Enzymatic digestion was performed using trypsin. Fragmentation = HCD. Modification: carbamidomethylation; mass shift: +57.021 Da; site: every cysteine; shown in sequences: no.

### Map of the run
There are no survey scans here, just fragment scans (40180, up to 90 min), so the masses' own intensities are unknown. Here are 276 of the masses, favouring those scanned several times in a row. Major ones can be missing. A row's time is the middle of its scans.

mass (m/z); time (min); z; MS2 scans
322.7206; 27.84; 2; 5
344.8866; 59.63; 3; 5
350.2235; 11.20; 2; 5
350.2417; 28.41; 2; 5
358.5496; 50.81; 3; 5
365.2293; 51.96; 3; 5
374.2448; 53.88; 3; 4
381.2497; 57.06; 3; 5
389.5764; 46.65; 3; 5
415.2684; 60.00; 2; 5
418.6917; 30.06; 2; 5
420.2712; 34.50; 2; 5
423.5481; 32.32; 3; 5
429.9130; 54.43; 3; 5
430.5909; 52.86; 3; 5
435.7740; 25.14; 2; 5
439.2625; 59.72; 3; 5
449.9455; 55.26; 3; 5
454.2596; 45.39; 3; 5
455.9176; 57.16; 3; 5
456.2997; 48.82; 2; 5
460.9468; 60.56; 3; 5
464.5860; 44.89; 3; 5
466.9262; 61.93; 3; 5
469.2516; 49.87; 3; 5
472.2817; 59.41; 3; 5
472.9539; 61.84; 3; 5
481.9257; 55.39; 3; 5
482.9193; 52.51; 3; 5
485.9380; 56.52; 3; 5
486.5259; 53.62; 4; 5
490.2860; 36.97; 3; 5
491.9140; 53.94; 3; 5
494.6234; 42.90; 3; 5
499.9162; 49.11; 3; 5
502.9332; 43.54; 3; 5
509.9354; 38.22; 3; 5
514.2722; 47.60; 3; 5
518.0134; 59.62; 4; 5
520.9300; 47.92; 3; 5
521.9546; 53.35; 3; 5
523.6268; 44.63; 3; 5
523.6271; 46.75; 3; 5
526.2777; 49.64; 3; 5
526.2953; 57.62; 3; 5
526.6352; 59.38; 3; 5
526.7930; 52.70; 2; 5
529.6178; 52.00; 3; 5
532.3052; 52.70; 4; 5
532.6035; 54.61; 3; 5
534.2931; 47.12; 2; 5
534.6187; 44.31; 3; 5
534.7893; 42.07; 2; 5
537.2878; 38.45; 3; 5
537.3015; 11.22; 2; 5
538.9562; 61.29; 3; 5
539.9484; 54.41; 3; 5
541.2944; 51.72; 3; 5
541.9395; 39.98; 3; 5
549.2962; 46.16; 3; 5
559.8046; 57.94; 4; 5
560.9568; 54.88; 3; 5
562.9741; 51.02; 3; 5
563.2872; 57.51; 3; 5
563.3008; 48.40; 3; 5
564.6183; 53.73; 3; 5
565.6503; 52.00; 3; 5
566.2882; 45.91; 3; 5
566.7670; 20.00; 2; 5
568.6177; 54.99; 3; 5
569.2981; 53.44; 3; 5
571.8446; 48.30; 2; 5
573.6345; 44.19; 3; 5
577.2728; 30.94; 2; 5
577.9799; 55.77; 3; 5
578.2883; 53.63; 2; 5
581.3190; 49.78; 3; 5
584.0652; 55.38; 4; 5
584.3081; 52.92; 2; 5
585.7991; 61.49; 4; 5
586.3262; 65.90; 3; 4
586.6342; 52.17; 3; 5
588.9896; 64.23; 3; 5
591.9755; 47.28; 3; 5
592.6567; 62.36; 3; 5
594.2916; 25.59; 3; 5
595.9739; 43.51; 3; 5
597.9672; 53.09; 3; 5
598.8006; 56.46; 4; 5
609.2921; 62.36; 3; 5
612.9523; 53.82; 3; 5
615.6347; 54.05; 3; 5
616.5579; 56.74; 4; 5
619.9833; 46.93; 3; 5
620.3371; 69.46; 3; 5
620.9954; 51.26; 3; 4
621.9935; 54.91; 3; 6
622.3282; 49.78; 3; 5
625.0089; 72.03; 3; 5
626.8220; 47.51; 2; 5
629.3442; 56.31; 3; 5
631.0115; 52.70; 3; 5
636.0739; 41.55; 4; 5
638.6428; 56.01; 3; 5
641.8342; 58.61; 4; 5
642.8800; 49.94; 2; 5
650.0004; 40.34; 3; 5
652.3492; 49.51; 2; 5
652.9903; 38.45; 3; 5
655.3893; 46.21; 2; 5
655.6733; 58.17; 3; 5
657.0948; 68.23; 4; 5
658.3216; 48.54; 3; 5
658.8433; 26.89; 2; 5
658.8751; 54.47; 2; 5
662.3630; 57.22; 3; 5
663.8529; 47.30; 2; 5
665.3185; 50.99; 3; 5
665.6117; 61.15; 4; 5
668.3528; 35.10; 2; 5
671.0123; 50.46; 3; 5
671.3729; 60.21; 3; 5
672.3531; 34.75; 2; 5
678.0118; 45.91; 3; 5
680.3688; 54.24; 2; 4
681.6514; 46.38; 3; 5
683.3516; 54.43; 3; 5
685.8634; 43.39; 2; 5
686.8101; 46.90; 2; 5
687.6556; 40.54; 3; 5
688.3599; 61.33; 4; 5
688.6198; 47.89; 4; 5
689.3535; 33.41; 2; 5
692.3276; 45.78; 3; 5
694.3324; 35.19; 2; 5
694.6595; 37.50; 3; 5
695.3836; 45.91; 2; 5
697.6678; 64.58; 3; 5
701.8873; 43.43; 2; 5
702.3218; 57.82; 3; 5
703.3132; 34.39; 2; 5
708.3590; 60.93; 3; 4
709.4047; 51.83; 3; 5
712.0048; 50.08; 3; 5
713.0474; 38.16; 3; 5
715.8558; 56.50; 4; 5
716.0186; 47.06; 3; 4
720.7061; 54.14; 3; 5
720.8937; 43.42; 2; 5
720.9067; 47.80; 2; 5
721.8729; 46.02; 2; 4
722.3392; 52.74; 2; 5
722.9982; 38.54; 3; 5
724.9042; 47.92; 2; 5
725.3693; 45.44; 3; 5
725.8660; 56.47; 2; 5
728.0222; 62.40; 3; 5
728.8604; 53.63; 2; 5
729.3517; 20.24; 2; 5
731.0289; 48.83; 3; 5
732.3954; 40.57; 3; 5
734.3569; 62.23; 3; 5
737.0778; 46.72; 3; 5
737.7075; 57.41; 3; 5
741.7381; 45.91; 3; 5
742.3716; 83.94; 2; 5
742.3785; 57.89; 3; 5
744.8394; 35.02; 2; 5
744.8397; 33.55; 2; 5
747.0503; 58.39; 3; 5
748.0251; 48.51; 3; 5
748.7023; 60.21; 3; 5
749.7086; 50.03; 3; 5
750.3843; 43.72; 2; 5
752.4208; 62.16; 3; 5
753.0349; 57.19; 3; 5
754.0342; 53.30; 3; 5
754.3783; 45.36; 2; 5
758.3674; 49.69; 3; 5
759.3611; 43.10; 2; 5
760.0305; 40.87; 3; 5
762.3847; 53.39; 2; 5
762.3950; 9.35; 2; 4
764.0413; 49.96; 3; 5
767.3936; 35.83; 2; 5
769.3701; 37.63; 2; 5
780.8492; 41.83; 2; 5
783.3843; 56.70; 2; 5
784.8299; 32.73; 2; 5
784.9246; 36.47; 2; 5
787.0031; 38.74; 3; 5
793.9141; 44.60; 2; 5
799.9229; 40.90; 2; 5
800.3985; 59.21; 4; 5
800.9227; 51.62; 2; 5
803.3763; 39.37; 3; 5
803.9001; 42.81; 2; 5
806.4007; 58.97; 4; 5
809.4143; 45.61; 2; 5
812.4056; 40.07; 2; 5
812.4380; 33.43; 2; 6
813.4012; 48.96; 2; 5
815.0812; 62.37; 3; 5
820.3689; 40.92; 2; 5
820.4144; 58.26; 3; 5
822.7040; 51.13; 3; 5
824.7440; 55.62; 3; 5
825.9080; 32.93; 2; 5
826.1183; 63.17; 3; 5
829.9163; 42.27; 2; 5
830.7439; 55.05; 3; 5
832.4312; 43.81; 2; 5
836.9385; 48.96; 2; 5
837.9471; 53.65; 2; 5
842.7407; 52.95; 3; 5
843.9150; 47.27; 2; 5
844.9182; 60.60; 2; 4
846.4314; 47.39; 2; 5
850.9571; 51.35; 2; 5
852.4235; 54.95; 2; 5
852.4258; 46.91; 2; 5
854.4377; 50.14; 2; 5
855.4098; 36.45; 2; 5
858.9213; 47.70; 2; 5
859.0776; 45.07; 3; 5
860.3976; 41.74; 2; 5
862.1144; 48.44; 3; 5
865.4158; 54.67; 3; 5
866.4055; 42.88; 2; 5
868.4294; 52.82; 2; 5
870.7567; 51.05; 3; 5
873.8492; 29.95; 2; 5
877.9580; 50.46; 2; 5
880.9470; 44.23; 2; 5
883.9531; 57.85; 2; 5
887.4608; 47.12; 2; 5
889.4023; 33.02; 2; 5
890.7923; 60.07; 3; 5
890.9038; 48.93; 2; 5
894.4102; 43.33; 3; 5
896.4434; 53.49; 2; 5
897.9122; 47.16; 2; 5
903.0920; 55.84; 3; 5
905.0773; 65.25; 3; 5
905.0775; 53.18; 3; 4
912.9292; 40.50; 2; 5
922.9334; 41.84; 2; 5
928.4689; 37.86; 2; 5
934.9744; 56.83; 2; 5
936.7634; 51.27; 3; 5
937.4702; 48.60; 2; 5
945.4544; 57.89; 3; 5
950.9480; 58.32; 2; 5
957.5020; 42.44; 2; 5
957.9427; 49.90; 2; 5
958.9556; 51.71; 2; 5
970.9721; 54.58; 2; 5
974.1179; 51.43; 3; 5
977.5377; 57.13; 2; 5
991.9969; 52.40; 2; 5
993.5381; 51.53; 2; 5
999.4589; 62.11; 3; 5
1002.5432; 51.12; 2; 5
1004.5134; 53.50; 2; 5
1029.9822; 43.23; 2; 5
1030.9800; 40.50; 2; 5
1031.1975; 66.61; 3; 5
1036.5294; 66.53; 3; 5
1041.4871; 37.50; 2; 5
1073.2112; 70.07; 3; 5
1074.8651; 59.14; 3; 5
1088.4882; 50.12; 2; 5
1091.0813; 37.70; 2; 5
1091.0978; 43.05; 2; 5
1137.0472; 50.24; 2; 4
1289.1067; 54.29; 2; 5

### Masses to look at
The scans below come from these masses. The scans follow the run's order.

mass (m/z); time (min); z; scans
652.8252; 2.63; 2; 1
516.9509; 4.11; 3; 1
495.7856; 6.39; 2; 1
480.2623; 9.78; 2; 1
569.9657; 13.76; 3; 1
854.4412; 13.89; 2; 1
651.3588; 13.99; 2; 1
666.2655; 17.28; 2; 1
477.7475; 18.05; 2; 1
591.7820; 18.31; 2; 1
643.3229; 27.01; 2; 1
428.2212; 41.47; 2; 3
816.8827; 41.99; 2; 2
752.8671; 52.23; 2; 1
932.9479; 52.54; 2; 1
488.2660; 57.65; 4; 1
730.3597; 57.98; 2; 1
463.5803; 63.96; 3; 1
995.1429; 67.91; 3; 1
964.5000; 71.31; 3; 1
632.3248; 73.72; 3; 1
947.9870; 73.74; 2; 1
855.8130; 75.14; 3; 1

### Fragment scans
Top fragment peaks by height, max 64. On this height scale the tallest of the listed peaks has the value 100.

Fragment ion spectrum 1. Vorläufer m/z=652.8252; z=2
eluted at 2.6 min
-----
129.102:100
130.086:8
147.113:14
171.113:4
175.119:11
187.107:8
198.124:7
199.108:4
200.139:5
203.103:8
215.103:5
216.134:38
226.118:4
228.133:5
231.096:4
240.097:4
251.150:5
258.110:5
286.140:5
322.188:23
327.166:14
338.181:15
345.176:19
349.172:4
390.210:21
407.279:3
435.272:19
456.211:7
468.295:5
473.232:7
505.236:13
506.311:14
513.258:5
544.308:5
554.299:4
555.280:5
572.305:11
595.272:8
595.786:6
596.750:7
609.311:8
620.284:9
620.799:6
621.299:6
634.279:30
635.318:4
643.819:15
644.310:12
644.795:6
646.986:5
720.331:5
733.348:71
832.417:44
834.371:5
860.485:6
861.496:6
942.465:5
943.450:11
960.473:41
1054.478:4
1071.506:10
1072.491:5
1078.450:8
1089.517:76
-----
Interpretation: SKEQVVEDTNR, almost certain, 99%
Fragment assignments: 1089.517 y_9, 733.348 y_6, 832.417 y_7, 960.473 y_8, 216.134 b_2, 634.279 y_5, 390.210 y_3, 345.176 b_3, 643.819 parent-H2O++, 327.166 b_3-H2O, 505.236 y_4, 644.310 parent-NH3++, 175.119 y_1, 572.305 b_5, 943.450 y_8-NH3, 1071.506 y_9-H2O, 609.311 y_10++, 198.124 b_2-H2O, 473.232 b_4, 456.211 b_4-NH3, 1072.491 y_9-NH3, 200.139 QV-CO internal, 942.465 y_8-H2O, 555.280 b_5-NH3, 228.133 QV internal, 544.308 a_5, 258.110 EQ internal, 199.108 b_2-NH3, 240.097 EQ-H2O internal, 554.299 b_5-H2O

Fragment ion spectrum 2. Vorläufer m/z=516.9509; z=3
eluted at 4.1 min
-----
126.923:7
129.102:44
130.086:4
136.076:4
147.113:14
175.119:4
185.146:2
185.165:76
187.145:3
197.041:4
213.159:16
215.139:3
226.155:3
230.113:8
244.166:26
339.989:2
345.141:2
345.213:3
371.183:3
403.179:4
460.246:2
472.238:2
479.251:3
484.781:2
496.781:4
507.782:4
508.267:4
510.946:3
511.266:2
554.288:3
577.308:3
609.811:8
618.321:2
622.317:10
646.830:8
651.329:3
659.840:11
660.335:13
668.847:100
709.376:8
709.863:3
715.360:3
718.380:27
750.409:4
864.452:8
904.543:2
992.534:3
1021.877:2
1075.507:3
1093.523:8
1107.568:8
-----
Interpretation: LVTQDKNKYNTPK, almost certain, 99%
Fragment assignments: 668.847 y_11++, 185.165 a_2, 129.102 y_1-H2O, 718.380 y_12++, 244.166 y_2, 213.159 b_2, 147.113 y_1, 660.335 y_11-NH3++, 659.840 y_11-H2O++, 622.317 y_5, 230.113 TQ internal, 864.452 y_7, 609.811 y_10-NH3++, 709.376 y_12-H2O++, 1107.568 y_9, 130.086 y_1-NH3, 750.409 y_6, 496.781 y_8++, 136.076 imm. Y, 510.946 parent-H2O+++, 992.534 y_8, 345.213 y_3, 226.155 y_2-H2O, 554.288 y_9++, 709.863 y_12-NH3++, 479.251 y_12+++, 511.266 parent-NH3+++, 618.321 y_10++, 345.141 TQD internal

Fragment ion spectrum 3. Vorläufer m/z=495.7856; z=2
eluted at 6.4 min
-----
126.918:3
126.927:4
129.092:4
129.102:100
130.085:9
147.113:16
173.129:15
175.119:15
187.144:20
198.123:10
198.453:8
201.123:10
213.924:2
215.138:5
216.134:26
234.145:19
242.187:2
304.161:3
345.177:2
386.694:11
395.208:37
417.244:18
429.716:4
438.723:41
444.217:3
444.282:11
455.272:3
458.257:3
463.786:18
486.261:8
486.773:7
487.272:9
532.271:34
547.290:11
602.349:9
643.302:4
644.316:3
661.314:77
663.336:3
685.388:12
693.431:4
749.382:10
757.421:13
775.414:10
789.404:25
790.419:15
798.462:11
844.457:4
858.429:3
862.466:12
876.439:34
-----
Interpretation: KLM(ox)SAPLSK, almost certain, 98%
Fragment assignments: 129.102 y_1-H2O, 216.134 y_2-H2O, 234.145 y_2, 463.786 parent-CH4SO++, 147.113 y_1, 757.421 b_7, 862.466 y_8, 685.388 y_7-CH4SO, 547.290 b_5, 444.282 y_4, 749.382 y_7, 602.349 y_6, 487.272 parent-NH3++, 130.085 y_1-NH3, 693.431 b_7-CH4SO, 844.457 b_8, 242.187 b_2

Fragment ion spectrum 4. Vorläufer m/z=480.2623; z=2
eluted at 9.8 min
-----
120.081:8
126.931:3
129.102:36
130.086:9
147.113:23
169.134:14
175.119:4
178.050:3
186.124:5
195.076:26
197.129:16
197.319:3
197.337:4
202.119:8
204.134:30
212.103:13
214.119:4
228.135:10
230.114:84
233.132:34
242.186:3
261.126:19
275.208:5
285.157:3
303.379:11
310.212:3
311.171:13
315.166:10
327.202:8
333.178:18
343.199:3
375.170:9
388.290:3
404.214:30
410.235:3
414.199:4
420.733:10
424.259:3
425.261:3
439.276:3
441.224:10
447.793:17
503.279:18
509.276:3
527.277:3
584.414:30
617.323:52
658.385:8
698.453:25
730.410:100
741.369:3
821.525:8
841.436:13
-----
Interpretation: TQINVAEGK, almost certain, 99%
Fragment assignments: 730.410 y_7, 230.114 b_2, 617.323 y_6, 129.102 y_1-H2O, 204.134 y_2, 404.214 y_4, 147.113 y_1, 503.279 y_5, 333.178 y_3, 212.103 b_2-H2O, 841.436 y_8-NH3, 315.166 y_3-H2O, 420.733 y_8-H2O++, 228.135 IN internal, 130.086 y_1-NH3, 327.202 INV internal, 202.119 a_2, 186.124 y_2-H2O, 414.199 NVAE internal, 214.119 NV internal, 343.199 b_3, 285.157 NVA internal

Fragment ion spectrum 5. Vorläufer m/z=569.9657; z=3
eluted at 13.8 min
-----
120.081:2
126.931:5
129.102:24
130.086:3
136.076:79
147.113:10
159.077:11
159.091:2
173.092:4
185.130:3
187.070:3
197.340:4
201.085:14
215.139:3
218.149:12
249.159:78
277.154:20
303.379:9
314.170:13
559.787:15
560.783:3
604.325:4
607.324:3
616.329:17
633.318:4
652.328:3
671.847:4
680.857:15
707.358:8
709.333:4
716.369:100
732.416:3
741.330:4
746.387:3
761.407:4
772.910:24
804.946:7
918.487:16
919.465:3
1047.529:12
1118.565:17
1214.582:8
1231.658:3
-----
Interpretation: YLAEIAEGEKKEEAK, almost certain, 99%
Fragment assignments: 716.369 y_13++, 136.076 imm. Y, 249.159 a_2, 772.910 y_14++, 129.102 y_1-H2O, 277.154 b_2, 616.329 y_11++, 1118.565 y_10, 918.487 y_8, 680.857 y_12++, 559.787 y_10++, 201.085 AE internal, 314.170 LAE internal, 1047.529 y_9, 218.149 y_2, 159.077 EG-CO internal, 147.113 y_1, 707.358 y_13-H2O++, 671.847 y_12-H2O++, 173.092 AE-CO internal, 604.325 y_5, 607.324 y_11-H2O++, 185.130 LA internal, 130.086 y_1-NH3, 1231.658 y_11, 732.416 y_6, 187.070 EG internal

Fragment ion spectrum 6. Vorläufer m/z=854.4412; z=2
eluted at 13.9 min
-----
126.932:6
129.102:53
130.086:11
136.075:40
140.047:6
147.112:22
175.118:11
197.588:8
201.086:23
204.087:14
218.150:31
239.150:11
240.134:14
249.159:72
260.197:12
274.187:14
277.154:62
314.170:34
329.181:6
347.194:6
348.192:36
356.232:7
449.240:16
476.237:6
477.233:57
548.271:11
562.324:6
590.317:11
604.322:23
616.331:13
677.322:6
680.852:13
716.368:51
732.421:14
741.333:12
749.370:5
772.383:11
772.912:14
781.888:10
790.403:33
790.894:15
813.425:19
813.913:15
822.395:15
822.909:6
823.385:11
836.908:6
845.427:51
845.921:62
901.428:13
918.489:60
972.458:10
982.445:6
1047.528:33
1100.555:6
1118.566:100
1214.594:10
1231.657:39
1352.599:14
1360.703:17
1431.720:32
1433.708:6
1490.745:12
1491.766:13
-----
Same neutral mass as scan 5, at another charge and at about the same time. Shared peaks include that scan's y_8, y_9, y_10, y_11, y_11++, y_12++, y_13++ and y_14++.
Interpretation: YLAEIAEGEKKEEAK, almost certain, 99%
Fragment assignments: 1118.566 y_10, 249.159 a_2, 277.154 b_2, 845.921 parent-NH3++, 918.489 y_8, 477.233 b_4, 129.102 y_1-H2O, 845.427 parent-H2O++, 716.368 y_13++, 136.075 imm. Y, 1231.657 y_11, 348.192 b_3, 314.170 LAE internal, 1047.528 y_9, 790.403 b_7, 1431.720 y_13, 218.150 y_2, 604.322 y_5, 201.086 AE internal, 147.112 y_1, 1360.703 y_12, 449.240 a_4, 732.421 y_6, 772.912 y_14++, 616.331 y_11++, 680.852 y_12++, 1490.745 b_13, 130.086 y_1-NH3, 590.317 b_5, 772.383 b_7-H2O, 1100.555 y_10-H2O, 329.181 y_3-H2O, 347.194 y_3, 476.237 y_4, 562.324 a_5

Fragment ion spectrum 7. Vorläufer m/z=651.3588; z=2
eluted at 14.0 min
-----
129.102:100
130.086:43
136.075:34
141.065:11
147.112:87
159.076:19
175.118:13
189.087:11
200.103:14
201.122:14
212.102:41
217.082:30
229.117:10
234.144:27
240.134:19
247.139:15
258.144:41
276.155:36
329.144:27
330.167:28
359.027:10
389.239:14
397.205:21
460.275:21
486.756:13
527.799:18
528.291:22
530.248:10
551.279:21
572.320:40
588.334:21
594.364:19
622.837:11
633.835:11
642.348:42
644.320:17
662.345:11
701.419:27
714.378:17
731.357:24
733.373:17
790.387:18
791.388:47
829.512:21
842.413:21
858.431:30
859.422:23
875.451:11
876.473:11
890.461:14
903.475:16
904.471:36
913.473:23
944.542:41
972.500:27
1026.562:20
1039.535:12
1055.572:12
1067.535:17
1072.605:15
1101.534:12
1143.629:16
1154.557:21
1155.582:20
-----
Interpretation: GTAQDKIQALEK, almost certain, 99%
Fragment assignments: 129.102 y_1-H2O, 147.112 y_1, 130.086 y_1-NH3, 642.348 parent-H2O++, 212.102 b_3-H2O, 258.144 y_2-H2O, 944.542 y_8, 572.320 y_10++, 276.155 y_2, 701.419 y_6, 913.473 b_9, 528.291 y_9-NH3++, 460.275 y_4, 829.512 y_7, 588.334 y_5, 1026.562 b_10, 159.076 b_2, 527.799 y_9-H2O++, 714.378 b_7, 1143.629 y_10, 1072.605 y_9, 389.239 y_3, 200.103 AQ internal, 1055.572 y_9-NH3, 141.065 b_2-H2O

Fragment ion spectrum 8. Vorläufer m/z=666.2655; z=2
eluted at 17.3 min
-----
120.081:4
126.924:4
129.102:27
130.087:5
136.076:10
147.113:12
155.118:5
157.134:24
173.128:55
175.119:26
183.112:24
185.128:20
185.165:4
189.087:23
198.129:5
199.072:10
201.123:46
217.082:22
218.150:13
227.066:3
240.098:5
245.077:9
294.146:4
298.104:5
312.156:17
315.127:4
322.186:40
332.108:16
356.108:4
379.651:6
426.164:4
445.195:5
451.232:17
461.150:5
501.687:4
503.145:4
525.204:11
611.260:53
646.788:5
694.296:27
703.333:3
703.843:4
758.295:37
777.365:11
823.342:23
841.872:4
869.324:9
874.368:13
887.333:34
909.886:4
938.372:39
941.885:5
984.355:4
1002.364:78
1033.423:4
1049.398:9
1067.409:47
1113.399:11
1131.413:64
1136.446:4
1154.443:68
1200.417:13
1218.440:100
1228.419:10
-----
Interpretation: ISEDEM(ox)CEFR, almost certain, 99%
Fragment assignments: 1218.440 y_9, 1002.364 y_7, 1154.443 y_9-CH4SO, 1131.413 y_8, 173.128 a_2, 611.260 y_4, 1067.409 y_8-CH4SO, 201.123 b_2, 322.186 y_2, 938.372 y_7-CH4SO, 758.295 y_5, 887.333 y_6, 694.296 y_5-CH4SO, 175.119 y_1, 183.112 b_2-H2O, 189.087 SE-CO internal, 823.342 y_6-CH4SO, 217.082 SE internal, 312.156 b_3-H2O, 451.232 y_3, 332.108 SED internal, 1200.417 y_9-H2O, 1113.399 y_8-H2O, 199.072 SE-H2O internal, 245.077 ED internal, 869.324 y_6-H2O, 379.651 y_5++, 445.195 b_4, 461.150 SEDE internal, 984.355 y_7-H2O, 501.687 y_7++, 120.081 imm. F, 227.066 ED-H2O internal

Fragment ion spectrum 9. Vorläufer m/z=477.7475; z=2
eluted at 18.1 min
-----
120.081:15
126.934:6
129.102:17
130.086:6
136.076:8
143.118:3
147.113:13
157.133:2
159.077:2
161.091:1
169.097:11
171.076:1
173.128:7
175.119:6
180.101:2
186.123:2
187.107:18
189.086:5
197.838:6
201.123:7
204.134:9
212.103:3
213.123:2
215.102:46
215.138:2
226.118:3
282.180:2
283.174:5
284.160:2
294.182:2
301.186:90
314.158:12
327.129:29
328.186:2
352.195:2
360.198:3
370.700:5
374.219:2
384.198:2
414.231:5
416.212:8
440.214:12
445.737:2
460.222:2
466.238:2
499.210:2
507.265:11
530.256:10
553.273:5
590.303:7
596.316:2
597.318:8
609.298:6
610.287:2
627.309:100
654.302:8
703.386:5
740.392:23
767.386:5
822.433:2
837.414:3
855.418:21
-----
Interpretation: VDLPNDPGK, almost certain, 99%
Fragment assignments: 627.309 y_6, 301.186 y_3, 215.102 b_2, 327.129 PND internal, 740.392 y_7, 855.418 y_8, 187.107 a_2, 129.102 y_1-H2O, 147.113 y_1, 314.158 y_6++, 440.214 DLPN internal, 530.256 y_5, 204.134 y_2, 416.212 y_4, 654.302 b_6, 609.298 y_6-H2O, 130.086 y_1-NH3, 370.700 y_7++, 283.174 y_3-H2O, 212.103 PN internal, 837.414 y_8-H2O, 610.287 y_6-NH3, 284.160 y_3-NH3, 328.186 b_3, 186.123 y_2-H2O

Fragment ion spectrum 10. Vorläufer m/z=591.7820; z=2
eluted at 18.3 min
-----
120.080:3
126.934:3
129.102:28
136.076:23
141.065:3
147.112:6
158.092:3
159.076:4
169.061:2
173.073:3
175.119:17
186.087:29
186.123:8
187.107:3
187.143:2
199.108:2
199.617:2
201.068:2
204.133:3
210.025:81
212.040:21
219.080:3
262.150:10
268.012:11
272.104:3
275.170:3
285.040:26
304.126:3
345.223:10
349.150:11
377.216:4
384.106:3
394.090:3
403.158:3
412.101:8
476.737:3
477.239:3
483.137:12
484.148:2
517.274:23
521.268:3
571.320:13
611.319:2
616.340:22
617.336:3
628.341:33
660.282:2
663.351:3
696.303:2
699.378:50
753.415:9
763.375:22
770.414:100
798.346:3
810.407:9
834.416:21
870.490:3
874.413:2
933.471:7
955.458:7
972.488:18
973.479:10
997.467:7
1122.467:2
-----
Interpretation: ANYAM(ox)VGDAVR, almost certain, 99%
Fragment assignments: 770.414 y_8-CH4SO, 699.378 y_7-CH4SO, 186.087 b_2, 517.274 y_5, 136.076 imm. Y, 763.375 y_7, 616.340 y_6, 834.416 y_8, 175.119 y_1, 349.150 b_3, 345.223 y_3, 997.467 y_9, 933.471 y_9-CH4SO, 403.158 b_4-NH3, 158.092 a_2, 169.061 b_2-NH3

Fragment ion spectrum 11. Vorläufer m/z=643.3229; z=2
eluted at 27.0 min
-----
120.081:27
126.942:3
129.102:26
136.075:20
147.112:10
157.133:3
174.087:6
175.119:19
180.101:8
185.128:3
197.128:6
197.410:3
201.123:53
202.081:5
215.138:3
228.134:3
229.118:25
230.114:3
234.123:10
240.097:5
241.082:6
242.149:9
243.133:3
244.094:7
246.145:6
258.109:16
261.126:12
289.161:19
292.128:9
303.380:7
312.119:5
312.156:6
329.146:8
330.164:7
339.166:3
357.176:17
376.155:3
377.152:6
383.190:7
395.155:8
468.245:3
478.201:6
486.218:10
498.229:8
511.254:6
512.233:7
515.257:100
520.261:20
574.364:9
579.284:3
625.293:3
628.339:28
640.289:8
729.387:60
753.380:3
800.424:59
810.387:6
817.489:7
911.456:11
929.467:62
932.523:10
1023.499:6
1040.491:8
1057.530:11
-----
Interpretation: DLQEATLPENR, almost certain, 99%
Fragment assignments: 515.257 y_4, 929.467 y_8, 729.387 y_6, 800.424 y_7, 201.123 a_2, 628.339 y_5, 229.118 b_2, 520.261 y_9-H2O++, 289.161 y_2, 175.119 y_1, 357.176 b_3, 258.109 QE internal, 911.456 y_8-H2O, 1057.530 y_9, 486.218 b_4, 242.149 LQ internal, 498.229 y_4-NH3, 1040.491 y_9-NH3, 329.146 QEA internal, 640.289 b_6-H2O, 244.094 EN internal, 197.128 TL-H2O internal, 240.097 QE-H2O internal, 753.380 b_7-H2O, 215.138 TL internal, 230.114 QE-CO internal, 339.166 b_3-H2O

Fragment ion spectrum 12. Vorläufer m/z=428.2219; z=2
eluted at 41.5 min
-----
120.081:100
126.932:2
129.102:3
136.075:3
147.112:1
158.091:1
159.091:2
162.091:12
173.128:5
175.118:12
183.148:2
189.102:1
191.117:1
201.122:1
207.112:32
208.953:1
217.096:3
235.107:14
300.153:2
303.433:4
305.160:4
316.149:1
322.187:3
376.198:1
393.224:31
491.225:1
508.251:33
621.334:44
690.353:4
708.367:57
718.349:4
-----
Interpretation: FSDLAFR, about even, 55%; FSLDAFR, less likely, 25%
Fragment assignments, assuming the first: 120.081 imm. F, 708.367 y_6, 621.334 y_5, 207.112 a_2, 393.224 y_3, 235.107 b_2, 175.118 y_1, 690.353 y_6-H2O, 305.160 y_2-NH3, 217.096 b_2-H2O, 322.187 y_2, 300.153 DLA internal, 376.198 y_3-NH3, 316.149 SDL internal, 158.091 y_1-NH3

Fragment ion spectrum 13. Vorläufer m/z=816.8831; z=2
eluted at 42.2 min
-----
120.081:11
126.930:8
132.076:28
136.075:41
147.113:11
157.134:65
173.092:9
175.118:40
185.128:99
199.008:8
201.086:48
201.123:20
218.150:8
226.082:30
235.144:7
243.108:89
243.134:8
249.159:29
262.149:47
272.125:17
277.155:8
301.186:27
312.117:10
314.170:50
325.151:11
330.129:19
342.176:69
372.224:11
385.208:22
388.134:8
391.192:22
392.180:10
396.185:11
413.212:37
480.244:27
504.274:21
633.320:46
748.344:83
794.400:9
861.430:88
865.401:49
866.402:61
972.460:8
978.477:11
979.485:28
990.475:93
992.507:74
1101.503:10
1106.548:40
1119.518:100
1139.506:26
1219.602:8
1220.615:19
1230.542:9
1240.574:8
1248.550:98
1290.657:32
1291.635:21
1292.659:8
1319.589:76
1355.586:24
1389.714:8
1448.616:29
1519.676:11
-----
Interpretation: LAEAEEELDELESR, almost certain, 99%
Fragment assignments: 1119.518 y_9, 185.128 b_2, 1248.550 y_10, 990.475 y_8, 861.430 y_7, 748.344 y_6, 1319.589 y_11, 157.134 a_2, 314.170 b_3, 201.086 AE internal, 262.149 y_2, 633.320 y_5, 175.118 y_1, 1448.616 y_12, 391.192 y_3, 385.208 b_4, 504.274 y_4, 330.129 EAE internal, 272.125 AEA internal, 1519.676 y_13, 312.117 EAE-H2O internal, 1101.503 y_9-H2O, 1230.542 y_10-H2O, 173.092 AE-CO internal, 388.134 EEE internal, 243.134 EL internal, 972.460 y_8-H2O
Probable second peptide in the scan: NQVALNPTNTVFDAK [z=2] - 147.113 y_1, 218.150 y_2, 243.108 b_2, 342.176 b_3, 413.212 b_4, 480.244 y_4, 794.400 y_7, 992.507 y_9, 1106.548 y_10, 1290.657 y_12

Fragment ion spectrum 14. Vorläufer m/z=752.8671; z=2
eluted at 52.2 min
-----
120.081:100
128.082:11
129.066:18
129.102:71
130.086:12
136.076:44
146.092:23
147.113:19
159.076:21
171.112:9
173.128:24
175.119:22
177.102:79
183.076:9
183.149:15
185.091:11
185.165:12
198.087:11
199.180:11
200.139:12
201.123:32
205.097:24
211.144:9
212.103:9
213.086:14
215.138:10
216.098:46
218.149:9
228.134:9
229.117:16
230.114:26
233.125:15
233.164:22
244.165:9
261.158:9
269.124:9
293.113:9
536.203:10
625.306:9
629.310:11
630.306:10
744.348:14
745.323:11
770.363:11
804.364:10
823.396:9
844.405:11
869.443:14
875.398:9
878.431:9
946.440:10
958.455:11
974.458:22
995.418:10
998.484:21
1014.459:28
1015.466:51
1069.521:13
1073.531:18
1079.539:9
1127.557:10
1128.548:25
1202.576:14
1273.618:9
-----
Interpretation: SAAFLGNVDYSGFR selected as M+1, more likely than not, 75%
Fragment assignments: 120.081 imm. F, 1015.466 y_9 M+1, 136.076 imm. Y, 1014.459 y_9, 230.114 b_3, 175.119 y_1, 159.076 b_2, 629.310 y_5, 1127.557 y_10, 212.103 b_3-H2O

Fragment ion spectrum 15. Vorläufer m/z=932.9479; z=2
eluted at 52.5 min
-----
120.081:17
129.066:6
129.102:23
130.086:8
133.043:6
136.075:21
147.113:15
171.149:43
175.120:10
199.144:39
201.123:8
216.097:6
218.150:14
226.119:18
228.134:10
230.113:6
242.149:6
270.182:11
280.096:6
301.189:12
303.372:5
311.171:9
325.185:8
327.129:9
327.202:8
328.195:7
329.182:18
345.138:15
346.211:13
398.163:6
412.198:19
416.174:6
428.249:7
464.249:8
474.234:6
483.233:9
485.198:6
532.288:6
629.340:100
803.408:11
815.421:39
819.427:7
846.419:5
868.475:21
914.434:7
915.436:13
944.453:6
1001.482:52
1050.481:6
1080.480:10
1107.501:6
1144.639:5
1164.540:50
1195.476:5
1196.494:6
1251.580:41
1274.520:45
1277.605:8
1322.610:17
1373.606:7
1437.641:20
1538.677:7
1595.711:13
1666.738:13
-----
Interpretation: VVAGTDASYGEWPWQAK, almost certain, 99%
Fragment assignments: 629.340 y_5, 1001.482 y_8, 1164.540 y_9, 171.149 a_2, 1251.580 y_10, 815.421 y_6, 199.144 b_2, 129.102 y_1-H2O, 136.075 imm. Y, 1437.641 y_12, 412.198 PWQ internal, 329.182 y_3-NH3, 1322.610 y_11, 147.113 y_1, 345.138 AGTD internal, 218.150 y_2, 1666.738 y_15, 1595.711 y_14, 346.211 y_3, 270.182 b_3, 228.134 VAG internal, 483.233 PWQA internal, 130.086 y_1-NH3, 201.123 y_2-NH3, 327.202 b_4, 328.195 y_3-H2O, 1538.677 y_13, 428.249 b_5, 944.453 y_7, 532.288 y_4, 1050.481 b_11, 230.113 AGT internal, 129.066 AG internal

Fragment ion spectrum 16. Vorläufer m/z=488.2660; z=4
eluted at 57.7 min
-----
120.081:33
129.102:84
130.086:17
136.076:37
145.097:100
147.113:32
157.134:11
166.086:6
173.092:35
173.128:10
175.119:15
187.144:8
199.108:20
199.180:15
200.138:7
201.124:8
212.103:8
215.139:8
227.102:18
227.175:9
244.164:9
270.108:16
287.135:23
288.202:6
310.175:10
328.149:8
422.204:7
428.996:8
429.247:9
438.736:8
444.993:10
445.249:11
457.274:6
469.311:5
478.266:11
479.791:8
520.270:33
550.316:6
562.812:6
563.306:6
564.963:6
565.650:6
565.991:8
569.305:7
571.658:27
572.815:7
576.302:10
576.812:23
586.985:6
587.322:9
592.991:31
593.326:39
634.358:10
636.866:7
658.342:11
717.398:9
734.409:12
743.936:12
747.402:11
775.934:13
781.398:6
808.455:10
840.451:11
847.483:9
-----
Interpretation: TAPETLKAIDKM(ox)IVMGSK selected as M+1, highly likely, 90%
Fragment assignments: 145.097 a_2, 129.102 y_1-H2O, 593.326 y_16+++ M+1, 173.092 b_2, 147.113 y_1, 592.991 y_16+++, 130.086 y_1-NH3, 775.934 y_14++, 743.936 y_14-CH4SO++, 658.342 b_12++, 840.451 y_15++, 808.455 y_15-CH4SO++, 634.358 y_6, 444.993 y_16++++, 717.398 y_7-CH4SO, 328.149 PET internal, 422.204 y_4, 569.305 y_10++, 781.398 y_7

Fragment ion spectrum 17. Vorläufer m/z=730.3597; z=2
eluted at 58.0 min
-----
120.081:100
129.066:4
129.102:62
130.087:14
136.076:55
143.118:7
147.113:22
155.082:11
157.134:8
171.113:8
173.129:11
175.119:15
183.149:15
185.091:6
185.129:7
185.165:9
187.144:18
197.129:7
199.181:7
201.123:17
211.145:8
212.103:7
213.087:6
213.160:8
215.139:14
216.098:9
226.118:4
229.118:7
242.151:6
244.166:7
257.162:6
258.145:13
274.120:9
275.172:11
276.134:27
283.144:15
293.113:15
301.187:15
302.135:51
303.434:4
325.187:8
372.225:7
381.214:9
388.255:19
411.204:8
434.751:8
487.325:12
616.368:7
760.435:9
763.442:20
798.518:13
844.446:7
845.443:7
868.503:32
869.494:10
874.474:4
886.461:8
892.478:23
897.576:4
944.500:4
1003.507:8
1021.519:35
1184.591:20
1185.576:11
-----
Interpretation: AGFYEEFEVLQK, almost certain, 99%
Fragment assignments: 120.081 imm. F, 129.102 y_1-H2O, 136.076 imm. Y, 1021.519 y_8, 276.134 b_3, 892.478 y_7, 147.113 y_1, 763.442 y_6, 1184.591 y_9, 388.255 y_3, 201.123 EV-CO internal, 293.113 YE internal, 130.087 y_1-NH3, 258.145 y_2-NH3, 487.325 y_4, 275.172 y_2, 185.165 VL-CO internal, 1003.507 y_8-H2O, 213.160 VL internal, 616.368 y_5, 229.118 EV internal, 257.162 y_2-H2O, 242.151 LQ internal, 129.066 b_2, 874.474 y_7-H2O

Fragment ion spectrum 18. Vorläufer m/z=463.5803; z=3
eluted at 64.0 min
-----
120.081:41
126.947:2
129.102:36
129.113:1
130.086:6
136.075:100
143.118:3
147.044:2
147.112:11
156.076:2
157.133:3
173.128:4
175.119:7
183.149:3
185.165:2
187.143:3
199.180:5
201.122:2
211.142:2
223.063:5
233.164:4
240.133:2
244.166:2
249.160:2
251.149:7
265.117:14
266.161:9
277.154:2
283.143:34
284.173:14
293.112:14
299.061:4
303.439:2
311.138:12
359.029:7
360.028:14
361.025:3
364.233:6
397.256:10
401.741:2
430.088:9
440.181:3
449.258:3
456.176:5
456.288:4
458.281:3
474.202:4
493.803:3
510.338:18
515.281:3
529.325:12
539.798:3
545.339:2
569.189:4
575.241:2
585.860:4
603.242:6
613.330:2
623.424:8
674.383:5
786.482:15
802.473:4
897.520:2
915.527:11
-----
Interpretation: YFYEYILLHK, almost certain, 99%
Fragment assignments: 136.075 imm. Y, 120.081 imm. F, 129.102 y_1-H2O, 283.143 a_2, 510.338 y_4, 786.482 y_6, 293.112 YE internal, 265.117 YE-CO internal, 284.173 y_2, 311.138 b_2, 147.112 y_1, 915.527 y_7, 397.256 y_3, 266.161 y_2-H2O, 623.424 y_5, 251.149 LH internal, 603.242 b_4, 364.233 LLH internal, 130.086 y_1-NH3, 456.176 YEY internal, 474.202 b_3, 449.258 y_7-H2O++, 539.798 y_8++, 440.181 FYE internal, 613.330 y_9++, 897.520 y_7-H2O, 277.154 YI internal, 249.160 YI-CO internal

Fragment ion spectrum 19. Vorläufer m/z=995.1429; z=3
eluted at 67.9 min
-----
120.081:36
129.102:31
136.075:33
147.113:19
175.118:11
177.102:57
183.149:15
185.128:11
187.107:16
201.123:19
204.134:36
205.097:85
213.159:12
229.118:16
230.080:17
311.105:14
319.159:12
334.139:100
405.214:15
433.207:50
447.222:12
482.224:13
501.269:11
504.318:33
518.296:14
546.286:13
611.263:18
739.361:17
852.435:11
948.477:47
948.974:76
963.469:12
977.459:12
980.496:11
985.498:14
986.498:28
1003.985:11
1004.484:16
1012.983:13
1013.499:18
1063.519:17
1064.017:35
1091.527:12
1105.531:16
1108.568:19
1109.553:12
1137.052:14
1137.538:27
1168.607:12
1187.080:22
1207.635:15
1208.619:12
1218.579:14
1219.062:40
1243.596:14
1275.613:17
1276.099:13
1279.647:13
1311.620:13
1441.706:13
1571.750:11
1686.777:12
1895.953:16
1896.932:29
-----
Interpretation: GFEVLYM(ox)TEPIDEYAVQ(deam)QLKEYDGK selected as M+1, highly likely, 85%
Fragment assignments: 334.139 b_3, 205.097 b_2, 948.974 y_16++, 177.102 a_2, 433.207 b_4, 1219.062 y_20++, 120.081 imm. F, 204.134 y_2, 1064.017 y_18++, 136.075 imm. Y, 129.102 y_1-H2O, 1896.932 y_16, 1137.538 y_19++, 201.123 EV-CO internal, 147.113 y_1, 1013.499 y_17++, 611.263 y_5, 739.361 y_6, 1275.613 y_21++, 1105.531 y_19-CH4SO++, 1004.484 y_17-H2O++, 229.118 EV internal, 187.107 y_2-NH3, 405.214 a_4, 311.105 YM(ox) internal, 1243.596 y_21-CH4SO++, 518.296 a_5, 1279.647 y_11, 546.286 b_5, 482.224 y_4, 1686.777 y_14, 319.159 y_3, 1208.619 y_10, 213.159 VL internal, 963.469 y_8-NH3, 1109.553 y_9, 1091.527 y_9-H2O, 980.496 y_8, 852.435 y_7, 1571.750 y_13

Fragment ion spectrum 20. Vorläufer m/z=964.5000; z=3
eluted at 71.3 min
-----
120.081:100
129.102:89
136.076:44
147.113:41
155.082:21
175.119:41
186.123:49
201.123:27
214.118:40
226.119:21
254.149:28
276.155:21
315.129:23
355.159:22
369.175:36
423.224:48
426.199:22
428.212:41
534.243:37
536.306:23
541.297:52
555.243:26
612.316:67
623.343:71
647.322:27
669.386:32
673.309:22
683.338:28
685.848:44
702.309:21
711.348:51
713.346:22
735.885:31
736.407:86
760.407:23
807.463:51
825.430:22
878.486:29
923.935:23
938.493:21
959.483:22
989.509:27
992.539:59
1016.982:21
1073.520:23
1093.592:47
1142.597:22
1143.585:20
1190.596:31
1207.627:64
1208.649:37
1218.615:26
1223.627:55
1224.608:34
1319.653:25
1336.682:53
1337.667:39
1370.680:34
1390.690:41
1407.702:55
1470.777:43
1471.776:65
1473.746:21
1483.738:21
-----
Interpretation: LGEQLKPQEAEFLAENTNAALSLFEK selected as M+1, almost certain, 99%
Fragment assignments: 120.081 imm. F, 129.102 y_1-H2O, 623.343 y_5, 612.316 b_11++, 1207.627 y_11, 992.539 y_9, 1223.627 b_11, 1407.702 y_13, 1336.682 y_12, 541.297 b_5, 807.463 y_7, 423.224 y_3, 1093.592 y_10, 685.848 b_12++, 147.113 y_1, 1390.690 y_13-NH3, 428.212 b_4, 1370.680 b_12, 669.386 b_6, 1190.596 y_11-NH3, 878.486 y_8, 201.123 LS internal, 555.243 PQEAE internal, 1319.653 y_12-NH3, 536.306 y_4, 315.129 GEQ internal, 426.199 PQEA internal, 355.159 PQE internal, 825.430 y_15-H2O++, 702.309 PQEAEF internal, 276.155 y_2, 226.119 PQ internal

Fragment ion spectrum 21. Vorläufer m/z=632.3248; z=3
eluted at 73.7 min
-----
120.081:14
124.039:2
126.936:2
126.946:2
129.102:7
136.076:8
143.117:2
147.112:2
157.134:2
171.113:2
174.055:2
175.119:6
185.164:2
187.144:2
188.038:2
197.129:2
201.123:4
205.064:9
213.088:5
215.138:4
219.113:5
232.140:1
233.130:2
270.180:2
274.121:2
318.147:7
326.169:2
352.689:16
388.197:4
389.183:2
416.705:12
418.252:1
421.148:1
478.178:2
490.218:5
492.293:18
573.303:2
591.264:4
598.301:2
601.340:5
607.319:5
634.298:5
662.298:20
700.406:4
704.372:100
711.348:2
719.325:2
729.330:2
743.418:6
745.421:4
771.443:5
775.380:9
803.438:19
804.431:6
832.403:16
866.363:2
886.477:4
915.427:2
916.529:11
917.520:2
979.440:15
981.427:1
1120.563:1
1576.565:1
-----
Interpretation: ICM(ox)VAAIGM(ox)IVPDLFGR, almost certain, 99%
Fragment assignments: 704.372 y_6, 662.298 b_6, 803.438 y_7, 492.293 y_4, 832.403 b_8, 352.689 y_6++, 979.440 b_9, 120.081 imm. F, 916.529 y_8, 205.064 GM(ox) internal, 775.380 b_7, 318.147 M(ox)VA internal, 175.119 y_1, 607.319 y_5, 213.088 PD internal, 591.264 b_5, 598.301 b_6-CH4SO, 171.113 VA internal, 274.121 b_2, 326.169 PDL internal, 478.178 CM(ox)VA internal, 389.183 M(ox)VAA internal, 197.129 VP internal, 143.117 VA-CO internal, 232.140 y_2

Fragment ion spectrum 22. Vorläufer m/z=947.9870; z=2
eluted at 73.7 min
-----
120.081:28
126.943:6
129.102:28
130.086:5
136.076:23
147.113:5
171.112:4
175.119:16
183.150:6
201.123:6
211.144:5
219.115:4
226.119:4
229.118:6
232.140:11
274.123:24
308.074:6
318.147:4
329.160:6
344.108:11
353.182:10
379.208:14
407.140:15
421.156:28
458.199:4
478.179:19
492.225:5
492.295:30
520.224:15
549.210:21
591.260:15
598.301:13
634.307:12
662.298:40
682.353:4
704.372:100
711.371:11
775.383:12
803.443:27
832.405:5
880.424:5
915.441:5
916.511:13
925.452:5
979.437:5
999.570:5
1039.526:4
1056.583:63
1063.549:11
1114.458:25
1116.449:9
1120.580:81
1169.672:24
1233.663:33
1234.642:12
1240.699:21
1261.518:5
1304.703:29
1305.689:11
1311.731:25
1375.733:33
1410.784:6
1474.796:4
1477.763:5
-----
Same neutral mass as scan 21, in a different charge state and at about the same time. The peaks in common include scan 21's b_8, b_9, y_1, y_2, y_4, y_6, y_7 and y_8.
Interpretation: ICM(ox)VAAIGM(ox)IVPDLFGR, almost certain, 99%
Fragment assignments: 704.372 y_6, 1120.580 y_10, 1056.583 y_10-CH4SO, 662.298 b_6, 1233.663 y_11, 1375.733 y_13, 492.295 y_4, 1304.703 y_12, 421.156 b_3, 120.081 imm. F, 803.443 y_7, 1311.731 y_13-CH4SO, 274.123 b_2, 1169.672 y_11-CH4SO, 1240.699 y_12-CH4SO, 478.179 CM(ox)VA internal, 175.119 y_1, 407.140 CM(ox)V internal, 520.224 b_4, 591.260 b_5, 379.208 y_3, 598.301 b_6-CH4SO, 916.511 y_8, 775.383 b_7, 634.307 a_6, 1063.549 y_9, 232.140 y_2, 308.074 CM(ox) internal, 201.123 DL-CO internal, 229.118 DL internal, 832.405 b_8, 979.437 b_9, 915.441 b_9-CH4SO, 171.112 VA internal, 1474.796 y_14, 318.147 M(ox)VA internal

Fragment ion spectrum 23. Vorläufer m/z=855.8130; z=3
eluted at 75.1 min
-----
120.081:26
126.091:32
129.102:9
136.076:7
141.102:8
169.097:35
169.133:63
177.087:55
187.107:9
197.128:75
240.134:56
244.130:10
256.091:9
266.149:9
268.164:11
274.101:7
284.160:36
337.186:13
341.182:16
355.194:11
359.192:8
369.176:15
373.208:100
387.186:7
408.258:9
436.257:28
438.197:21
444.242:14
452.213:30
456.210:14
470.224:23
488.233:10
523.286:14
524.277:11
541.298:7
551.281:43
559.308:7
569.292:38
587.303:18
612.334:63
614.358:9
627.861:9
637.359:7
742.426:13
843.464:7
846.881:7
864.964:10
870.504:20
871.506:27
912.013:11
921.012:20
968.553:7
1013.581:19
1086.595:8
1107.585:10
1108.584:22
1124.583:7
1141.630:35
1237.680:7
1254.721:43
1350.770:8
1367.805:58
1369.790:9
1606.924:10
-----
Interpretation: EGSITVPAGFKLQTGLQLIPAAPVSA, highly likely, 90%
Fragment assignments: 373.208 y_4, 612.334 y_7, 240.134 PAA internal, 177.087 y_2, 569.292 b_6-H2O, 284.160 PVS internal, 436.257 PAAPV internal, 120.081 imm. F, 470.224 b_5-H2O, 921.012 b_18++, 587.303 b_6, 369.176 b_4-H2O, 444.242 y_5, 523.286 PAAPVS internal, 337.186 PAAP internal, 268.164 VPA internal, 912.013 b_18-H2O++, 355.194 y_4-H2O, 488.233 b_5, 266.149 PVS-H2O internal, 256.091 b_3-H2O, 359.192 a_4, 968.553 b_19-H2O++, 387.186 b_4, 274.101 b_3, 559.308 a_6

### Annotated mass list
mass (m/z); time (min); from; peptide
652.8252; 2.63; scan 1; SKEQVVEDTNR
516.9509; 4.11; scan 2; LVTQDKNKYNTPK
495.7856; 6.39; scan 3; KLM(ox)SAPLSK
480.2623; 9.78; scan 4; TQINVAEGK
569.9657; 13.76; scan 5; YLAEIAEGEKKEEAK
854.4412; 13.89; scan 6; YLAEIAEGEKKEEAK
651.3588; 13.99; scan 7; GTAQDKIQALEK
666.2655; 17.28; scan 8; ISEDEM(ox)CEFR
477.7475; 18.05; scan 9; VDLPNDPGK
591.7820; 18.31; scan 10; ANYAM(ox)VGDAVR
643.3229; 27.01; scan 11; DLQEATLPENR
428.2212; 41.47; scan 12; FSDLAFR (uncertain)
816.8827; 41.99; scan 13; LAEAEEELDELESR
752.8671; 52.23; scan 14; SAAFLGNVDYSGFR selected as M+1 (uncertain)
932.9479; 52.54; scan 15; VVAGTDASYGEWPWQAK
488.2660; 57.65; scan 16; TAPETLKAIDKM(ox)IVMGSK selected as M+1
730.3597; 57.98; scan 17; AGFYEEFEVLQK
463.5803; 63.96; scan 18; YFYEYILLHK
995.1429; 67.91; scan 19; GFEVLYM(ox)TEPIDEYAVQ(deam)QLKEYDGK selected as M+1
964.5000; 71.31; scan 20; LGEQLKPQEAEFLAENTNAALSLFEK selected as M+1
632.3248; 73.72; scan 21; ICM(ox)VAAIGM(ox)IVPDLFGR
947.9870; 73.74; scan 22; ICM(ox)VAAIGM(ox)IVPDLFGR
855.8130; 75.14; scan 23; EGSITVPAGFKLQTGLQLIPAAPVSA